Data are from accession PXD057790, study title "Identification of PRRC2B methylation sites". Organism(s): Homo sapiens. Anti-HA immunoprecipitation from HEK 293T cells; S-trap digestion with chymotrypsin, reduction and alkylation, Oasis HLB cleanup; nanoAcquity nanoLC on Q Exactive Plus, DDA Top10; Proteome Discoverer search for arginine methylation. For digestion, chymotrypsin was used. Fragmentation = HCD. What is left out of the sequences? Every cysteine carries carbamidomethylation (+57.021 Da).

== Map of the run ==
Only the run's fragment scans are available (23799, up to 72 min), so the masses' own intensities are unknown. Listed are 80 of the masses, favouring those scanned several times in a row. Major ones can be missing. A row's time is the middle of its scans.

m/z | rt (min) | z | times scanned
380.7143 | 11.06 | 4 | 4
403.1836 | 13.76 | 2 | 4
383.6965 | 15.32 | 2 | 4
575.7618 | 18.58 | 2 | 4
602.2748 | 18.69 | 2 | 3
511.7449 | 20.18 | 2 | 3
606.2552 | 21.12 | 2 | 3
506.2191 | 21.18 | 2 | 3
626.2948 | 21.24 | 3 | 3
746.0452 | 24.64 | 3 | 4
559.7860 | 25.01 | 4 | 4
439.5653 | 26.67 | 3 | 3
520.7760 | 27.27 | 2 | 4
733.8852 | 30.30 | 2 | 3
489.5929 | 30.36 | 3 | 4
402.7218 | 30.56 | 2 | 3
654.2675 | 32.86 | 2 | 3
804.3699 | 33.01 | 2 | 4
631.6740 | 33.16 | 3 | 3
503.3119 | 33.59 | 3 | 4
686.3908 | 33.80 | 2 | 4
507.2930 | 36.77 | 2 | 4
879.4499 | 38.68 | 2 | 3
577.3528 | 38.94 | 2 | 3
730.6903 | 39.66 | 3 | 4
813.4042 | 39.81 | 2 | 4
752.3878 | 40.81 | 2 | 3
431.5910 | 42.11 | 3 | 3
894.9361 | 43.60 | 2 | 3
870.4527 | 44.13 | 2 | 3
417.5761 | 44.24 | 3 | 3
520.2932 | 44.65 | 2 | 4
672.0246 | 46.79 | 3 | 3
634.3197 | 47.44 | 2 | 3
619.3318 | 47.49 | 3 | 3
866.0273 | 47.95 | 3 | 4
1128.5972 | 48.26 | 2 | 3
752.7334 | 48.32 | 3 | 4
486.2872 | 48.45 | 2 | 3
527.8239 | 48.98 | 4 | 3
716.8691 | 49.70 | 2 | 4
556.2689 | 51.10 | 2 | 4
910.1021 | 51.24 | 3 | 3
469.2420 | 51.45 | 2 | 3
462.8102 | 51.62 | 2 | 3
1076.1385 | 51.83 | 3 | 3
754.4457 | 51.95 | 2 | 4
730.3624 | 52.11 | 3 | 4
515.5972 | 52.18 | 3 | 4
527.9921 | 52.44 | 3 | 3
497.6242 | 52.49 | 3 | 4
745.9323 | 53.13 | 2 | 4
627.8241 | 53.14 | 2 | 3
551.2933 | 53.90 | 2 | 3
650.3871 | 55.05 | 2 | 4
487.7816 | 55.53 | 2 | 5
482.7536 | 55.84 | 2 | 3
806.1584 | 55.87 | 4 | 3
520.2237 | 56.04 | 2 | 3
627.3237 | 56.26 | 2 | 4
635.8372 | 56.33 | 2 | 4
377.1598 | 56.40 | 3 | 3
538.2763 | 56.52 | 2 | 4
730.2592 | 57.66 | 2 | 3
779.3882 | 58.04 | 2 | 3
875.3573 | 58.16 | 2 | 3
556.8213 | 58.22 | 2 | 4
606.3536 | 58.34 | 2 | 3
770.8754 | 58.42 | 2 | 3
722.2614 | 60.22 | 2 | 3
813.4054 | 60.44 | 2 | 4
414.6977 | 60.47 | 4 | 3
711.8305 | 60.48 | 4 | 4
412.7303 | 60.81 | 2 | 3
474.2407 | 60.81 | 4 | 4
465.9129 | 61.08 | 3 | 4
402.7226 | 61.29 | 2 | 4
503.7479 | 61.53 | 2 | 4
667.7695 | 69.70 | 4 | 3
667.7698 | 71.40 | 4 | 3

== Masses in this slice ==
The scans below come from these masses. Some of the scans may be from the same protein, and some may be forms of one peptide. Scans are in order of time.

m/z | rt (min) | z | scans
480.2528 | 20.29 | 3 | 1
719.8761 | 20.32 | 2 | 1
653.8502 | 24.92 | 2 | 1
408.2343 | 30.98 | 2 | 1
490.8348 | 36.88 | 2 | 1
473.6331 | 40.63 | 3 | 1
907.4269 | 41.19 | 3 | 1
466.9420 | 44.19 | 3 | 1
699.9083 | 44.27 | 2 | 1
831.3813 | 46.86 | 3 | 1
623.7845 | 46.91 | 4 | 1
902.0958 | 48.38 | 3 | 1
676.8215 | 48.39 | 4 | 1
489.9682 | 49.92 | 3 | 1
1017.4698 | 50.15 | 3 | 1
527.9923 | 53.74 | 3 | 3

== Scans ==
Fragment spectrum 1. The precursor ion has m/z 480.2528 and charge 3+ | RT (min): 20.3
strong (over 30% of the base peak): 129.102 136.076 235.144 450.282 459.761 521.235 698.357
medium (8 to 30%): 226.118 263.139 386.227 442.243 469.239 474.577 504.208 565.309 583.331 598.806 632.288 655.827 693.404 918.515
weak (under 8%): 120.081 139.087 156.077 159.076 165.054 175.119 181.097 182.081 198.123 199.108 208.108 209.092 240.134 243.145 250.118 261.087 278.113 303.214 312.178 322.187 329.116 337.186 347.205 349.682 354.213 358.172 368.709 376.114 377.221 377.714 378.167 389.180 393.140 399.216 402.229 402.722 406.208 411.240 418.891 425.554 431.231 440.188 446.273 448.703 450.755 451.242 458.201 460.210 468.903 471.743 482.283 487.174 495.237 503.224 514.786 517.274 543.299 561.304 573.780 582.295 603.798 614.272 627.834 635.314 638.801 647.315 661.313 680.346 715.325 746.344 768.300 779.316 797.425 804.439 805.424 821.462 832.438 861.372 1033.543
Likeliest peptide: KNYDPQKDKRF
Posterior probability: 99%
Alternative assignments: none found
Explained peaks: 322.187 = y2; 450.282 = y3; 565.309 = y4; 693.404 = y5; 347.205 = y5(2+); 821.462 = y6; 918.515 = y7; 459.761 = y7(2+); 1033.543 = y8; 517.274 = y8(2+); 598.806 = y9(2+); 655.827 = y10(2+); 243.145 = b2; 406.208 = b3; 521.235 = b4; 746.344 = b6; 495.237 = b8(2+); 804.439 = y6-NH3; 402.229 = y6-H2O(2+); 402.722 = y6-NH3(2+); 450.755 = y7-H2O(2+); 647.315 = y10-NH3(2+); 226.118 = b2-NH3; 389.180 = b3-NH3; 503.224 = b4-H2O; 504.208 = b4-NH3; 474.577 = parent-NH3(3+); 250.118 = internal NY-CO; 278.113 = internal NY; 354.213 = internal PQK; 393.140 = internal NYD; 469.239 = internal DPQK; 120.081 = F immonium; 136.076 = Y immonium

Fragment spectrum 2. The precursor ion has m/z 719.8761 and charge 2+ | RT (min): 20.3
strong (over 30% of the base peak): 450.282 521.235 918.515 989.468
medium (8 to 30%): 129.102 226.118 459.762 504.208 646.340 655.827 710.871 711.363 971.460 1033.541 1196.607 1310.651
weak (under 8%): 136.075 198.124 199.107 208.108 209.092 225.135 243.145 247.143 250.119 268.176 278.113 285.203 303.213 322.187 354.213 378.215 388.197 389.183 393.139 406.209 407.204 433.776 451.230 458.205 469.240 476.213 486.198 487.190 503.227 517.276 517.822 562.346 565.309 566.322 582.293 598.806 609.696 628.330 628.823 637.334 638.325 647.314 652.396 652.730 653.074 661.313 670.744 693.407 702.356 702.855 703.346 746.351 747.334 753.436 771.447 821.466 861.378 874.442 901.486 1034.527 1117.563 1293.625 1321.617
Same neutral mass as scan 1, at another charge and at about the same time. Recurring here: that scan's y5, y6, y7, y7(2+), y8, y8(2+), y9(2+) and y10(2+).
Likeliest peptide: KNYDPQKDKRF
Posterior probability: 99%
Alternative assignments: none found
Explained peaks: 322.187 = y2; 450.282 = y3; 565.309 = y4; 693.407 = y5; 821.466 = y6; 918.515 = y7; 459.762 = y7(2+); 1033.541 = y8; 517.276 = y8(2+); 1196.607 = y9; 598.806 = y9(2+); 1310.651 = y10; 655.827 = y10(2+); 243.145 = b2; 406.209 = b3; 521.235 = b4; 746.351 = b6; 874.442 = b7; 989.468 = b8; 1117.563 = b9; 637.334 = b10(2+); 901.486 = y7-NH3; 1293.625 = y10-NH3; 647.314 = y10-NH3(2+); 225.135 = b2-H2O; 226.118 = b2-NH3; 388.197 = b3-H2O; 389.183 = b3-NH3; 503.227 = b4-H2O; 504.208 = b4-NH3; 971.460 = b8-H2O; 628.330 = b10-H2O(2+); 628.823 = b10-NH3(2+); 378.215 = a3; 710.871 = parent-H2O(2+); 711.363 = parent-NH3(2+); 250.119 = internal NY-CO; 278.113 = internal NY; 285.203 = internal KR; 354.213 = internal PQK; 393.139 = internal NYD; 469.240 = internal DPQK; 753.436 = internal PQKDKR; 136.075 = Y immonium

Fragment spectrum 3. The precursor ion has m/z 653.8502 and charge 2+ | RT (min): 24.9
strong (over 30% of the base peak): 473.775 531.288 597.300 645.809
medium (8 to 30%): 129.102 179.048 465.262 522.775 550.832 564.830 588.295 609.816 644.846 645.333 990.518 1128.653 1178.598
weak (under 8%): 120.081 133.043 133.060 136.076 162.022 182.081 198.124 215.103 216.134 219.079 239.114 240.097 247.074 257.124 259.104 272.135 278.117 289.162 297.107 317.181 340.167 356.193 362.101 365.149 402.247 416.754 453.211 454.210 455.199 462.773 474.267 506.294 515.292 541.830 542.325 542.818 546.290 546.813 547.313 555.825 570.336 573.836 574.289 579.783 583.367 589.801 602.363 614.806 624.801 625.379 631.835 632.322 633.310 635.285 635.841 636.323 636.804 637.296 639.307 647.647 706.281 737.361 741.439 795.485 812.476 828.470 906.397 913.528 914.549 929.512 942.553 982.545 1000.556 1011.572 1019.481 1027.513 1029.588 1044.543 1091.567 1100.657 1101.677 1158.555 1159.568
Likeliest peptide: KSTPRPKFSVC
Posterior probability: 99%
Alternative assignments: none found
Explained peaks: 179.048 = y1; 278.117 = y2; 365.149 = y3; 737.361 = y6; 990.518 = y8; 1091.567 = y9; 546.290 = y9(2+); 1178.598 = y10; 589.801 = y10(2+); 216.134 = b2; 317.181 = b3; 570.336 = b5; 795.485 = b7; 942.553 = b8; 1029.588 = b9; 515.292 = b9(2+); 1128.653 = b10; 564.830 = b10(2+); 198.124 = b2-H2O; 462.773 = b8-H2O(2+); 1011.572 = b9-H2O; 506.294 = b9-H2O(2+); 555.825 = b10-H2O(2+); 1100.657 = a10; 644.846 = parent-H2O(2+); 645.333 = parent-NH3(2+); 120.081 = F immonium; 133.043 = C(cam) immonium

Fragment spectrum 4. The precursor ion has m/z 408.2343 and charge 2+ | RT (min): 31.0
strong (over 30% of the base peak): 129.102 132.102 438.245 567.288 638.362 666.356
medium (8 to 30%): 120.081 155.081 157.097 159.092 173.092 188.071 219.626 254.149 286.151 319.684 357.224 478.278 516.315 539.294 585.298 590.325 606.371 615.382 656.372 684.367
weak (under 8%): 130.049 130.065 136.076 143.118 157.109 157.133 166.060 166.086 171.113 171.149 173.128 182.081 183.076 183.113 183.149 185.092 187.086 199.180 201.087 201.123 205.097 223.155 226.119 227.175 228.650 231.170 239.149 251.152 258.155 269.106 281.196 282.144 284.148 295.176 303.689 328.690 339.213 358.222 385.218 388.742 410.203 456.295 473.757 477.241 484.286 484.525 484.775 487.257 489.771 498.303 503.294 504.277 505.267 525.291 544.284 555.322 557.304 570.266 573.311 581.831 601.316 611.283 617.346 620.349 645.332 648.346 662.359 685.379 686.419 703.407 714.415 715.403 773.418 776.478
Likeliest peptide: EAVREVL
Posterior probability: 99%
Alternative assignments: none found
Explained peaks: 132.102 = y1; 231.170 = y2; 516.315 = y4; 615.382 = y5; 686.419 = y6; 201.087 = b2; 585.298 = b5; 684.367 = b6; 498.303 = y4-H2O; 183.076 = b2-H2O; 282.144 = b3-H2O; 438.245 = b4-H2O; 219.626 = b4-H2O(2+); 567.288 = b5-H2O; 284.148 = b5-H2O(2+); 666.356 = b6-H2O; 173.092 = a2; 557.304 = a5; 656.372 = a6; 143.118 = internal AV-CO; 171.113 = internal AV; 258.155 = internal RE-CO; 286.151 = internal RE; 385.218 = internal VRE; 484.286 = internal VREV

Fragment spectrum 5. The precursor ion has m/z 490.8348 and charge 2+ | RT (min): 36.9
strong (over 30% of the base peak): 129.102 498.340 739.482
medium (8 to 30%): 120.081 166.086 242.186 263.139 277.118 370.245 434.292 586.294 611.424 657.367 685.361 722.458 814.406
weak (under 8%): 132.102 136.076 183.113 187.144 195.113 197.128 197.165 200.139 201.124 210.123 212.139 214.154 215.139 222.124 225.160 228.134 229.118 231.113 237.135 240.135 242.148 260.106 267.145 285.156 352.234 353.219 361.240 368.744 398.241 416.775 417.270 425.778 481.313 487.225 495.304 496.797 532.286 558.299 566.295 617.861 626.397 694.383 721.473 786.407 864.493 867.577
Likeliest peptide: IKQIPRIL
Posterior probability: 99%
Alternative assignments: none found
Explained peaks: 132.102 = y1; 498.340 = y4; 611.424 = y5; 739.482 = y6; 867.577 = y7; 434.292 = y7(2+); 242.186 = b2; 370.245 = b3; 368.744 = b6(2+); 481.313 = y4-NH3; 722.458 = y6-NH3; 425.778 = y7-NH3(2+); 225.160 = b2-NH3; 352.234 = b3-H2O; 353.219 = b3-NH3; 416.775 = b7-NH3(2+); 214.154 = internal QI-CO; 242.148 = internal QI; 495.304 = internal QIPR
Another precursor seems to contribute: RDGTGVVEF, charge 2, m/z 490.25; its peaks: 166.086 = y1; 487.225 = b5; 586.294 = b6; 685.361 = b7; 814.406 = b8

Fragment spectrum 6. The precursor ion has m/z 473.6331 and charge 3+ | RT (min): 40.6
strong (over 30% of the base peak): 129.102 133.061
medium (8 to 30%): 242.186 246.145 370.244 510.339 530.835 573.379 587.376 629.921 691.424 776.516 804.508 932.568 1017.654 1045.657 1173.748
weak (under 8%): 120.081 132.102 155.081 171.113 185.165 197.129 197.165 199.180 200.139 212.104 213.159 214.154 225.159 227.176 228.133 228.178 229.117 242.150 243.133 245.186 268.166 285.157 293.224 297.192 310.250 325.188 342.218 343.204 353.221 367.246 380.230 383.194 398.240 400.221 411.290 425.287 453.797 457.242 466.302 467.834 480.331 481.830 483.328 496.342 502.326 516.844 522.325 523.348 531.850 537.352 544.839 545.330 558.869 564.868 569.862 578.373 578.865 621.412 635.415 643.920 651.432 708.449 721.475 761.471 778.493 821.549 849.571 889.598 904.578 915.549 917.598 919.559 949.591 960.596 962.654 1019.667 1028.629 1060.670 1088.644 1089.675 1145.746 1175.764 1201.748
Likeliest peptide: IKQIPRILGPGLN
Posterior probability: 98%
Alternative assignments: none found
Explained peaks: 133.061 = y1; 246.145 = y2; 400.221 = y4; 457.242 = y5; 242.186 = b2; 370.244 = b3; 483.328 = b4; 849.571 = b7; 425.287 = b7(2+); 962.654 = b8; 481.830 = b8(2+); 1019.667 = b9; 510.339 = b9(2+); 558.869 = b10(2+); 1173.748 = b11; 587.376 = b11(2+); 643.920 = b12(2+); 228.133 = y2-H2O; 229.117 = y2-NH3; 285.157 = y3-H2O; 383.194 = y4-NH3; 225.159 = b2-NH3; 353.221 = b3-NH3; 466.302 = b4-NH3; 578.373 = b11-H2O(2+); 578.865 = b11-NH3(2+); 635.415 = b12-NH3(2+); 1145.746 = a11; 155.081 = internal GP; 171.113 = internal LG; 199.180 = internal IL-CO; 212.104 = internal GPG; 214.154 = internal QI-CO; 227.176 = internal IL; 242.150 = internal QI; 268.166 = internal LGP; 325.188 = internal LGPG; 367.246 = internal IPR; 480.331 = internal IPRI; 537.352 = internal PRILG

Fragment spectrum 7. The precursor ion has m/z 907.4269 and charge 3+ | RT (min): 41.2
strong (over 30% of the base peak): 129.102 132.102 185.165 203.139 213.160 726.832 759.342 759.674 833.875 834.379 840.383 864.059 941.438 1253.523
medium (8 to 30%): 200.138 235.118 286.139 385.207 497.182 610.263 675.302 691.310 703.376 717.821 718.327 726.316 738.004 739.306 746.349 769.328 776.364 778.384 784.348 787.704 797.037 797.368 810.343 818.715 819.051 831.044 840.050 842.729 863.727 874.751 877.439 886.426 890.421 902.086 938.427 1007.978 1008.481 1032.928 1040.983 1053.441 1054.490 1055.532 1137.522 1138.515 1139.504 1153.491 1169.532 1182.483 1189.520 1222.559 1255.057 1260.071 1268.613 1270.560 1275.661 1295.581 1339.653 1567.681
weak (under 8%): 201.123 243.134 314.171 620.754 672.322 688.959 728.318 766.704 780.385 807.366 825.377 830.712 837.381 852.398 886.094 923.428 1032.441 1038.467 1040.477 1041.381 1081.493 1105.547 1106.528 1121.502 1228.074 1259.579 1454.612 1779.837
Likeliest peptide: VLGDQQHCDEAKAVDIPHM(ox)DIEAL
Posterior probability: 98%
Alternative assignments: none found
Explained peaks: 132.102 = y1; 203.139 = y2; 941.438 = y8; 1268.613 = y11; 1339.653 = y12; 1040.477 = y18(2+); 213.160 = b2; 385.207 = b4; 778.384 = b7; 1053.441 = b9; 1182.483 = b10; 1253.523 = b11; 691.310 = b12(2+); 726.832 = b13(2+); 776.364 = b14(2+); 833.875 = b15(2+); 1779.837 = b16; 890.421 = b16(2+); 1138.515 = b20(2+); 1259.579 = b22(2+); 314.171 = y3-H2O; 780.385 = y7-CH4SO; 877.439 = y8-CH4SO; 923.428 = y8-H2O; 1105.547 = y10-CH4SO; 1275.661 = y12-CH4SO; 1008.481 = y18-CH4SO(2+); 717.821 = b13-H2O(2+); 185.165 = a2; 886.094 = parent-CH4SO(3+); 286.139 = internal LGD; 497.182 = internal PHM(ox)D; 610.263 = internal PHM(ox)DI; 739.306 = internal PHM(ox)DIE; 718.327 = b13-H2O(2+) isotope; 834.379 = b15(2+) isotope; 886.426 = parent-CH4SO(3+) isotope; 1040.983 = y18(2+) isotope; 1260.071 = b22(2+) isotope

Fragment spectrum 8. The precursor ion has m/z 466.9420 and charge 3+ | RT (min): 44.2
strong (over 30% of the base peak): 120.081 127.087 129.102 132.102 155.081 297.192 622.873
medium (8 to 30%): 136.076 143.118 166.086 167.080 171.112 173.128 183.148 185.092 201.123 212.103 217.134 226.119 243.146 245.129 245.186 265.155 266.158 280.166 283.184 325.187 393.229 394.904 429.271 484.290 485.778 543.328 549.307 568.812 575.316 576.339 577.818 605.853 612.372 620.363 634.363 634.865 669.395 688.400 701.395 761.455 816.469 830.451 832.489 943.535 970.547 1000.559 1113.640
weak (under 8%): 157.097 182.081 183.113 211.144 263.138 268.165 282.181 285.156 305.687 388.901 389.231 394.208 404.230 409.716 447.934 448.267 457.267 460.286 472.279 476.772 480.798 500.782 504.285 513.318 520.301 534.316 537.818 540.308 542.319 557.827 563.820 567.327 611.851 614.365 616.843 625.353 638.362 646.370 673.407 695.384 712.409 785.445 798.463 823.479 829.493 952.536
Likeliest peptide: GPGLNKAGKFPSLL
Posterior probability: 99%
Alternative assignments: none found
Explained peaks: 132.102 = y1; 245.186 = y2; 429.271 = y4; 576.339 = y5; 761.455 = y7; 832.489 = y8; 480.798 = y9(2+); 537.818 = y10(2+); 622.873 = y12(2+); 447.934 = y13(3+); 155.081 = b2; 212.103 = b3; 325.187 = b4; 567.327 = b6; 638.362 = b7; 695.384 = b8; 823.479 = b9; 970.547 = b10; 485.778 = b10(2+); 577.818 = b12(2+); 634.363 = b13(2+); 472.279 = y9-NH3(2+); 614.365 = y12-NH3(2+); 952.536 = b10-H2O; 476.772 = b10-H2O(2+); 568.812 = b12-H2O(2+); 625.353 = b13-H2O(2+); 127.087 = a2; 297.192 = a4; 143.118 = internal GL-CO; 157.097 = internal PS-CO; 167.080 = internal PS-H2O; 171.112 = internal GL; 173.128 = internal SL-CO; 183.113 = internal SL-H2O; 185.092 = internal PS; 201.123 = internal SL; 217.134 = internal FP-CO; 243.146 = internal NK; 245.129 = internal FP; 268.165 = internal PGL; 285.156 = internal GLN; 404.230 = internal AGKF; 120.081 = F immonium; 448.267 = y13(3+) isotope; 634.865 = b13(2+) isotope

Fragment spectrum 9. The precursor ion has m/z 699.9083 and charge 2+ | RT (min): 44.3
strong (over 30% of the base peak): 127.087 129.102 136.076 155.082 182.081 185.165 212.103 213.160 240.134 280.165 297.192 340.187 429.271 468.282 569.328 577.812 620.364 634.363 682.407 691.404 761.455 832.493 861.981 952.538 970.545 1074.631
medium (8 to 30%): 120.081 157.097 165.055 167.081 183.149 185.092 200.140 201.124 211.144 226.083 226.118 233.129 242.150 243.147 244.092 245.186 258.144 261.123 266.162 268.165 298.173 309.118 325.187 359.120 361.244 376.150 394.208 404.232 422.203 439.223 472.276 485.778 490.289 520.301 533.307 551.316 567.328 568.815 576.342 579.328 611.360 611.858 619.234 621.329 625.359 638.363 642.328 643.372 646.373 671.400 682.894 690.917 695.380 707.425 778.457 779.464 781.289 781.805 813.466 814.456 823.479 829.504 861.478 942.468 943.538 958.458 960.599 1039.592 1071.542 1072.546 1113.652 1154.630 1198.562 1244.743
The same neutral mass as scan 8, at another charge and at about the same time. Recurring here: that scan's b10, b10(2+), b13(2+), y2, y4, y5, y7 and y8.
Likeliest peptide: GPGLNKAGKFPSLL
Posterior probability: 99%
Alternative assignments: none found
Explained peaks: 245.186 = y2; 429.271 = y4; 576.342 = y5; 761.455 = y7; 832.493 = y8; 960.599 = y9; 1074.631 = y10; 1244.743 = y12; 671.400 = y13(2+); 155.082 = b2; 212.103 = b3; 325.187 = b4; 567.328 = b6; 638.363 = b7; 695.380 = b8; 823.479 = b9; 970.545 = b10; 485.778 = b10(2+); 1154.630 = b12; 634.363 = b13(2+); 422.203 = b5-NH3; 621.329 = b7-NH3; 952.538 = b10-H2O; 568.815 = b12-H2O(2+); 625.359 = b13-H2O(2+); 127.087 = a2; 297.192 = a4; 691.404 = parent-NH3(2+); 268.165 = internal PGL; 404.232 = internal AGKF; 120.081 = F immonium

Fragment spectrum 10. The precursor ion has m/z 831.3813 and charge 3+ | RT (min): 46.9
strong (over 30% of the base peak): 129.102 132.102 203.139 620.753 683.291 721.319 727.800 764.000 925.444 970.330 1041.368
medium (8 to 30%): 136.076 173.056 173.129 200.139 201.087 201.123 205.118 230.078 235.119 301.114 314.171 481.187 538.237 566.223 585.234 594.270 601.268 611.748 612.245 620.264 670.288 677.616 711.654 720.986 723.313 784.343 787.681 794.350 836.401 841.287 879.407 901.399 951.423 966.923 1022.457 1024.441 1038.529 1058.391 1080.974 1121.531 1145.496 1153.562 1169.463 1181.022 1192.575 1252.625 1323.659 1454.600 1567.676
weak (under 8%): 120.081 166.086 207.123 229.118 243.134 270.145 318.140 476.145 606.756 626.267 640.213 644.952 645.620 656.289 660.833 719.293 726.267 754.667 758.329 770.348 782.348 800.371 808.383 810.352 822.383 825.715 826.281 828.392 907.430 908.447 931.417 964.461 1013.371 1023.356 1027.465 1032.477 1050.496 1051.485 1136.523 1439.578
Compared with scan 7, the neutral mass is about 228.14 Da lighter. Shared peaks include that scan's y1 and y2. Shifted by that mass, divided by the ion's charge: that scan's b20(2+) to 1024.441 (b18(2+) here), b22(2+) to 1145.496 (b20(2+) here).
Likeliest peptide: GDQQHCDEAKAVDIPHMDIEAL
Posterior probability: 99%
Alternative assignments: none found
Explained peaks: 132.102 = y1; 203.139 = y2; 828.392 = y7; 925.444 = y8; 1038.529 = y9; 1153.562 = y10; 1252.625 = y11; 1323.659 = y12; 1032.477 = y18(2+); 173.056 = b2; 301.114 = b3; 726.267 = b6; 841.287 = b7; 970.330 = b8; 1041.368 = b9; 1169.463 = b10; 585.234 = b10(2+); 620.753 = b11(2+); 670.288 = b12(2+); 1454.600 = b13; 727.800 = b13(2+); 1567.676 = b14; 784.343 = b14(2+); 901.399 = b16(2+); 966.923 = b17(2+); 1024.441 = b18(2+); 1080.974 = b19(2+); 1145.496 = b20(2+); 1181.022 = b21(2+); 314.171 = y3-H2O; 907.430 = y8-H2O; 1023.356 = b9-H2O; 611.748 = b11-H2O(2+); 612.245 = b11-NH3(2+); 719.293 = b13-NH3(2+); 1013.371 = a9; 200.139 = internal AK; 201.087 = internal EA; 201.123 = internal DI-CO; 207.123 = internal PH-CO; 229.118 = internal DI; 235.119 = internal PH; 243.134 = internal IE; 476.145 = internal CDEA; 481.187 = internal PHMD; 594.270 = internal PHMDI; 723.313 = internal PHMDIE

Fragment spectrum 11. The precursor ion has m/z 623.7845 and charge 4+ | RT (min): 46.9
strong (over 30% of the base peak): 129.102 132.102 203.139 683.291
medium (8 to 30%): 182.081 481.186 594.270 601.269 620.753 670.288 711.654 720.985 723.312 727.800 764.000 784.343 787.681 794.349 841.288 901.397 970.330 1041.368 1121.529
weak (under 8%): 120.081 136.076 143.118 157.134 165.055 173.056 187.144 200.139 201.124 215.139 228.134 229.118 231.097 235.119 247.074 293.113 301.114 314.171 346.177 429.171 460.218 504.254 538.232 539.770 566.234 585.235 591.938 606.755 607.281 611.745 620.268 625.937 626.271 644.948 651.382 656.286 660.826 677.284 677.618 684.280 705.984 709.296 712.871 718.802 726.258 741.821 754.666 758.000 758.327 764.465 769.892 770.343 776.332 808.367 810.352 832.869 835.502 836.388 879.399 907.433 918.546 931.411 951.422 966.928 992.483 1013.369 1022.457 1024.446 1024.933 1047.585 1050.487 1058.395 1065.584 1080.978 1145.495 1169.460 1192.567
Same neutral mass as scan 10, in a different charge state and at about the same time. Shared peaks include that scan's b13(2+), b14(2+), b16(2+), b17(2+), b19(2+), b20(2+), y1 and y2.
Likeliest peptide: GDQQHCDEAKAVDIPHMDIEAL
Posterior probability: 99%
Alternative assignments: none found
Explained peaks: 132.102 = y1; 203.139 = y2; 173.056 = b2; 301.114 = b3; 429.171 = b4; 566.234 = b5; 726.258 = b6; 841.288 = b7; 970.330 = b8; 1041.368 = b9; 1169.460 = b10; 585.235 = b10(2+); 620.753 = b11(2+); 670.288 = b12(2+); 727.800 = b13(2+); 784.343 = b14(2+); 832.869 = b15(2+); 901.397 = b16(2+); 601.269 = b16(3+); 966.928 = b17(2+); 644.948 = b17(3+); 683.291 = b18(3+); 1080.978 = b19(2+); 720.985 = b19(3+); 1145.495 = b20(2+); 764.000 = b20(3+); 787.681 = b21(3+); 314.171 = y3-H2O; 907.433 = y8-H2O; 611.745 = b11-H2O(2+); 718.802 = b13-H2O(2+); 1013.369 = a9; 200.139 = internal AK; 201.124 = internal DI-CO; 229.118 = internal DI; 235.119 = internal PH; 247.074 = internal MD; 481.186 = internal PHMD; 594.270 = internal PHMDI; 723.312 = internal PHMDIE

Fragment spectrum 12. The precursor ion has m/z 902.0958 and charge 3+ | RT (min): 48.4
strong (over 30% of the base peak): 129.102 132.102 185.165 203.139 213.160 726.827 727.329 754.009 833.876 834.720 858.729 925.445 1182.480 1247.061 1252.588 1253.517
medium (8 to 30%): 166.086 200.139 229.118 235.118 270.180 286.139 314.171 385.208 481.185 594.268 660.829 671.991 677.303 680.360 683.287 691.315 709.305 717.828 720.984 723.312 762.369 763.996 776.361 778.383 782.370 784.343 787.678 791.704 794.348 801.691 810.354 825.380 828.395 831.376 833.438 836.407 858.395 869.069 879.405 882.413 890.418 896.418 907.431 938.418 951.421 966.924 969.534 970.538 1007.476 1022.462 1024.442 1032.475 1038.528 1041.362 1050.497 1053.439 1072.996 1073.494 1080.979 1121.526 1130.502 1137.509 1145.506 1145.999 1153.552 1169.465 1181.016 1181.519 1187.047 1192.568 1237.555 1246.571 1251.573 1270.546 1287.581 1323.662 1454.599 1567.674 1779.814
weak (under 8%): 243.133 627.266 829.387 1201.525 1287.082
Relative to scan 7, the neutral mass is about 15.99 Da lighter. The peaks in common include that scan's b12(2+), b13(2+), b14(2+), b15(2+), b16, b16(2+), y1 and y2. Moved by the same mass, divided by the ion's charge: that scan's b20(2+) to 1130.502, b22(2+) to 1251.573, y8 to 925.445, y12 to 1323.662, y18(2+) to 1032.475.
Likeliest peptide: VLGDQQHCDEAKAVDIPHMDIEAL
Posterior probability: 99%
Alternative assignments: none found
Explained peaks: 132.102 = y1; 203.139 = y2; 828.395 = y7; 925.445 = y8; 1038.528 = y9; 1153.552 = y10; 1323.662 = y12; 1032.475 = y18(2+); 1246.571 = y22(2+); 831.376 = y22(3+); 869.069 = y23(3+); 213.160 = b2; 270.180 = b3; 385.208 = b4; 778.383 = b7; 938.418 = b8; 1053.439 = b9; 1182.480 = b10; 1253.517 = b11; 627.266 = b11(2+); 691.315 = b12(2+); 726.827 = b13(2+); 776.361 = b14(2+); 833.876 = b15(2+); 1779.814 = b16; 890.418 = b16(2+); 1007.476 = b18(2+); 1072.996 = b19(2+); 1130.502 = b20(2+); 1187.047 = b21(2+); 1251.573 = b22(2+); 1287.082 = b23(2+); 314.171 = y3-H2O; 907.431 = y8-H2O; 1237.555 = y22-H2O(2+); 717.828 = b13-H2O(2+); 185.165 = a2; 896.418 = parent-NH3(3+); 200.139 = internal AK; 229.118 = internal DI; 235.118 = internal PH; 243.133 = internal IE; 286.139 = internal LGD; 481.185 = internal PHMD; 594.268 = internal PHMDI; 723.312 = internal PHMDIE; 727.329 = b13(2+) isotope; 1073.494 = b19(2+) isotope; 1287.581 = b23(2+) isotope

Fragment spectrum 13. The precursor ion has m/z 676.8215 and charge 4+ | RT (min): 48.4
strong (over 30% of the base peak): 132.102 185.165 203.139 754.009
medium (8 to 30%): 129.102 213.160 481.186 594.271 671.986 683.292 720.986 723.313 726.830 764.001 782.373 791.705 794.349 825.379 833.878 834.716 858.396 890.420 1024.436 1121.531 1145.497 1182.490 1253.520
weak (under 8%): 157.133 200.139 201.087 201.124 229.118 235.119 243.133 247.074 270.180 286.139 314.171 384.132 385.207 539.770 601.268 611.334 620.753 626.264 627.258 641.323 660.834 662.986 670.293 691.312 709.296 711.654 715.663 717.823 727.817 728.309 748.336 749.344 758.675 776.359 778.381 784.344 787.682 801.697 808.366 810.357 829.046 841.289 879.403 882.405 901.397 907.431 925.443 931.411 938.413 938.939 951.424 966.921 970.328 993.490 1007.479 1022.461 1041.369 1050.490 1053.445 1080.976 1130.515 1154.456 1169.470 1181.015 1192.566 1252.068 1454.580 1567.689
Same neutral mass as scan 12, at another charge and at about the same time. Shared peaks include that scan's b14(2+), b15(2+), b16(2+), b18(2+), b20(2+), y1, y2 and y8.
Likeliest peptide: VLGDQQHCDEAKAVDIPHMDIEAL
Posterior probability: 99%
Alternative assignments: none found
Explained peaks: 132.102 = y1; 203.139 = y2; 925.443 = y8; 213.160 = b2; 270.180 = b3; 385.207 = b4; 641.323 = b6; 778.381 = b7; 938.413 = b8; 1053.445 = b9; 1182.490 = b10; 1253.520 = b11; 627.258 = b11(2+); 691.312 = b12(2+); 726.830 = b13(2+); 776.359 = b14(2+); 833.878 = b15(2+); 890.420 = b16(2+); 938.939 = b17(2+); 1007.479 = b18(2+); 671.986 = b18(3+); 715.663 = b19(3+); 1130.515 = b20(2+); 754.009 = b20(3+); 791.705 = b21(3+); 834.716 = b22(3+); 858.396 = b23(3+); 314.171 = y3-H2O; 907.431 = y8-H2O; 717.823 = b13-H2O(2+); 185.165 = a2; 200.139 = internal AK; 201.087 = internal EA; 201.124 = internal DI-CO; 229.118 = internal DI; 235.119 = internal PH; 243.133 = internal IE; 247.074 = internal MD; 286.139 = internal LGD; 384.132 = internal HMD; 481.186 = internal PHMD; 594.271 = internal PHMDI; 723.313 = internal PHMDIE

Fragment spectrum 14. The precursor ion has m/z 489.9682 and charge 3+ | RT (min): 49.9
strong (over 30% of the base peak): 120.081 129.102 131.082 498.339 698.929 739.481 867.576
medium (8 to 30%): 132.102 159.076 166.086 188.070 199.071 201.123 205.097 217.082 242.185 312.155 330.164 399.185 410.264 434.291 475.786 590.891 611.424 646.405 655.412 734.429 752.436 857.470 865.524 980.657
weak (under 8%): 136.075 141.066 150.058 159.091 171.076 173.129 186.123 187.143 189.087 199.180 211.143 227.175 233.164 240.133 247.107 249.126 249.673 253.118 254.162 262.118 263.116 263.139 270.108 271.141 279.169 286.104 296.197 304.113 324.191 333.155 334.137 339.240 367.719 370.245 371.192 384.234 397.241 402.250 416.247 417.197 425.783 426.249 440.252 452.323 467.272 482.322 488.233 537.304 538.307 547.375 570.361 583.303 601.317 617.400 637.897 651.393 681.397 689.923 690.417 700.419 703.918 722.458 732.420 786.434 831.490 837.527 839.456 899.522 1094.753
Compared with scan 5, the neutral mass is about 487.23 Da heavier. Recurring here: scan 5's y1, y4, y5, y6, y7 and y7(2+). Moved by the same mass: that scan's b3 to 857.470 (b8 here).
Likeliest peptide: ASESLIKQIPRIL
Posterior probability: 99%
Alternative assignments: none found
Explained peaks: 132.102 = y1; 498.339 = y4; 249.673 = y4(2+); 611.424 = y5; 739.481 = y6; 370.245 = y6(2+); 867.576 = y7; 434.291 = y7(2+); 980.657 = y8; 547.375 = y9(2+); 590.891 = y10(2+); 655.412 = y11(2+); 698.929 = y12(2+); 159.076 = b2; 488.233 = b5; 601.317 = b6; 857.470 = b8; 227.175 = y2-H2O; 722.458 = y6-NH3; 425.783 = y7-NH3(2+); 482.322 = y8-NH3(2+); 646.405 = y11-H2O(2+); 689.923 = y12-H2O(2+); 690.417 = y12-NH3(2+); 141.066 = b2-H2O; 270.108 = b3-H2O; 583.303 = b6-H2O; 839.456 = b8-H2O; 131.082 = a2; 173.129 = internal SL-CO; 189.087 = internal SE-CO; 199.071 = internal SE-H2O; 201.123 = internal SL; 211.143 = internal IP; 217.082 = internal SE; 242.185 = internal IK; 254.162 = internal PR; 286.104 = internal SES-H2O; 304.113 = internal SES; 312.155 = internal ESL-H2O; 330.164 = internal ESL; 417.197 = internal SESL

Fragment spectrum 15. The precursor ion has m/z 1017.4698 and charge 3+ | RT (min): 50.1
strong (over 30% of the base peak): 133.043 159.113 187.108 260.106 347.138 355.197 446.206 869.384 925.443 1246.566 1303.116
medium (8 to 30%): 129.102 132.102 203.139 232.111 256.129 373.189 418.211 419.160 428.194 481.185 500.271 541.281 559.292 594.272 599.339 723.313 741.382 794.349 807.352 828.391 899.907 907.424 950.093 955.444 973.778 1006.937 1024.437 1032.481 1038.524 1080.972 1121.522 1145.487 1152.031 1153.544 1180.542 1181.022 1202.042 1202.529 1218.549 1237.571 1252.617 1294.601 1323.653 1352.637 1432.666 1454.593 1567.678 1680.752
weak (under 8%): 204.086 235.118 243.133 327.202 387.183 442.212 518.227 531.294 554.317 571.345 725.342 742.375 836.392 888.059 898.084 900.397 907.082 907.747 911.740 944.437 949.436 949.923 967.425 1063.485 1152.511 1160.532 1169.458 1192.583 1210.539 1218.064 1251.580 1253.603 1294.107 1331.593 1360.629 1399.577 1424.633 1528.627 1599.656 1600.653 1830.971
Compared with scan 12, this peptide measures about 346.12 Da heavier. The peaks in common include scan 12's y2, y7, y8, y9, y10, y12, y18(2+) and y22(2+). Moved by the same mass, divided by the ion's charge: scan 12's b2 to 559.292 (b5 here), b9 to 1399.577 (b12 here), b10 to 1528.627 (b13 here), b11 to 1599.656 (b14 here), b13(2+) to 899.907 (b16(2+) here).
Likeliest peptide: SVCVLGDQQHCDEAKAVDIPHMDIEAL
Posterior probability: 99%
Alternative assignments: none found
Explained peaks: 132.102 = y1; 203.139 = y2; 828.391 = y7; 925.443 = y8; 1038.524 = y9; 1153.544 = y10; 1252.617 = y11; 1323.653 = y12; 1032.481 = y18(2+); 1160.532 = y20(2+); 1218.064 = y21(2+); 1246.566 = y22(2+); 1303.116 = y23(2+); 1352.637 = y24(2+); 1432.666 = y25(2+); 187.108 = b2; 347.138 = b3; 446.206 = b4; 559.292 = b5; 1399.577 = b12; 1528.627 = b13; 1599.656 = b14; 899.907 = b16(2+); 949.436 = b17(2+); 1006.937 = b18(2+); 1063.485 = b19(2+); 1180.542 = b21(2+); 1424.633 = b25(2+); 907.424 = y8-H2O; 955.444 = y17-NH3(2+); 1152.031 = y20-NH3(2+); 1294.107 = y23-H2O(2+); 1294.601 = y23-NH3(2+); 428.194 = b4-H2O; 541.281 = b5-H2O; 1237.571 = b22-NH3(2+); 159.113 = a2; 418.211 = a4; 531.294 = a5; 232.111 = internal VC-CO; 235.118 = internal PH; 243.133 = internal IE; 260.106 = internal VC; 373.189 = internal CVL; 481.185 = internal PHMD; 594.272 = internal PHMDI; 723.313 = internal PHMDIE; 133.043 = C(cam) immonium; 1600.653 = b14 isotope

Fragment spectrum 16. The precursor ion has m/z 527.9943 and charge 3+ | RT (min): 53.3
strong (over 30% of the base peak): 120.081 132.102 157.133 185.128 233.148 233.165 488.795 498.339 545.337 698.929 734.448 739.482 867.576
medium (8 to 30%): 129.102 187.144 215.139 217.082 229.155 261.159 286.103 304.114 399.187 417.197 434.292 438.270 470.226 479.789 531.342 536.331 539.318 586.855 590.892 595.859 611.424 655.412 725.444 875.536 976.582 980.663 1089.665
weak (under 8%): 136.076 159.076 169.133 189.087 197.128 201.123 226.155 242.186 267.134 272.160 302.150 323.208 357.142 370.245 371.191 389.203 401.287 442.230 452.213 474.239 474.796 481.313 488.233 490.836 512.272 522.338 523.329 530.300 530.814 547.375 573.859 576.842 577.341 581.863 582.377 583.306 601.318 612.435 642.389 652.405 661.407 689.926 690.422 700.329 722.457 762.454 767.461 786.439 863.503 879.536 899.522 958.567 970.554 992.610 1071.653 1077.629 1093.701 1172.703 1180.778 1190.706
Likeliest peptide: LASESLIKQIPRIL as its M+1 isotope
Posterior probability: 90%
Alternative assignments: none found
Explained peaks: 132.102 = y1; 401.287 = y3; 498.339 = y4; 611.424 = y5; 739.482 = y6; 370.245 = y6(2+); 867.576 = y7; 434.292 = y7(2+); 980.663 = y8; 490.836 = y8(2+); 547.375 = y9(2+); 1180.778 = y10; 590.892 = y10(2+); 655.412 = y11(2+); 698.929 = y12(2+); 734.448 = y13(2+); 185.128 = b2; 272.160 = b3; 488.233 = b5; 601.318 = b6; 970.554 = b9; 725.444 = b13(2+); 481.313 = y4-NH3; 722.457 = y6-NH3; 582.377 = y10-NH3(2+); 689.926 = y12-H2O(2+); 690.422 = y12-NH3(2+); 470.226 = b5-H2O; 583.306 = b6-H2O; 157.133 = a2; 159.076 = internal AS; 189.087 = internal SE-CO; 201.123 = internal SL; 217.082 = internal SE; 242.186 = internal IK; 286.103 = internal SES-H2O; 304.114 = internal SES; 417.197 = internal SESL

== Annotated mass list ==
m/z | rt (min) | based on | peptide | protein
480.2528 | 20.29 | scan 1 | KNYDPQKDKRF | RPL10A
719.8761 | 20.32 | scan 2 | KNYDPQKDKRF | RPL10A
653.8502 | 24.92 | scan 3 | KSTPRPKFSVC | RPL10A
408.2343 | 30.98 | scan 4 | EAVREVL | RPL10A
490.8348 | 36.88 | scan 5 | IKQIPRIL | RPL10A
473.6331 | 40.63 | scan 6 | IKQIPRILGPGLN | RPL10A
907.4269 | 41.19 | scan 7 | VLGDQQHCDEAKAVDIPHM(ox)DIEAL | RPL10A
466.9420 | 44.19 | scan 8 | GPGLNKAGKFPSLL | RPL10A
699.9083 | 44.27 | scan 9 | GPGLNKAGKFPSLL | RPL10A
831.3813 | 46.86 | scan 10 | GDQQHCDEAKAVDIPHMDIEAL | RPL10A
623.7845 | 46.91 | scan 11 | GDQQHCDEAKAVDIPHMDIEAL | RPL10A
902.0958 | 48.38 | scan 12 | VLGDQQHCDEAKAVDIPHMDIEAL | RPL10A
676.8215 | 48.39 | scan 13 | VLGDQQHCDEAKAVDIPHMDIEAL | RPL10A
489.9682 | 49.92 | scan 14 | ASESLIKQIPRIL | RPL10A
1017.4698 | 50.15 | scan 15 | SVCVLGDQQHCDEAKAVDIPHMDIEAL | RPL10A
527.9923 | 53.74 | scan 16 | LASESLIKQIPRIL as its M+1 isotope | RPL10A

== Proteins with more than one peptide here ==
- Scans 1, 2, 3, 4, 5, 6, 7, 8, 9, 10, 11, 12, 13, 14, 15 and 16: 11 peptides of Large ribosomal subunit protein uL1 (RPL10A, P62906). These scans cover residues 12-18, 39-49, 56-90 and 111-138 of its 217 residues.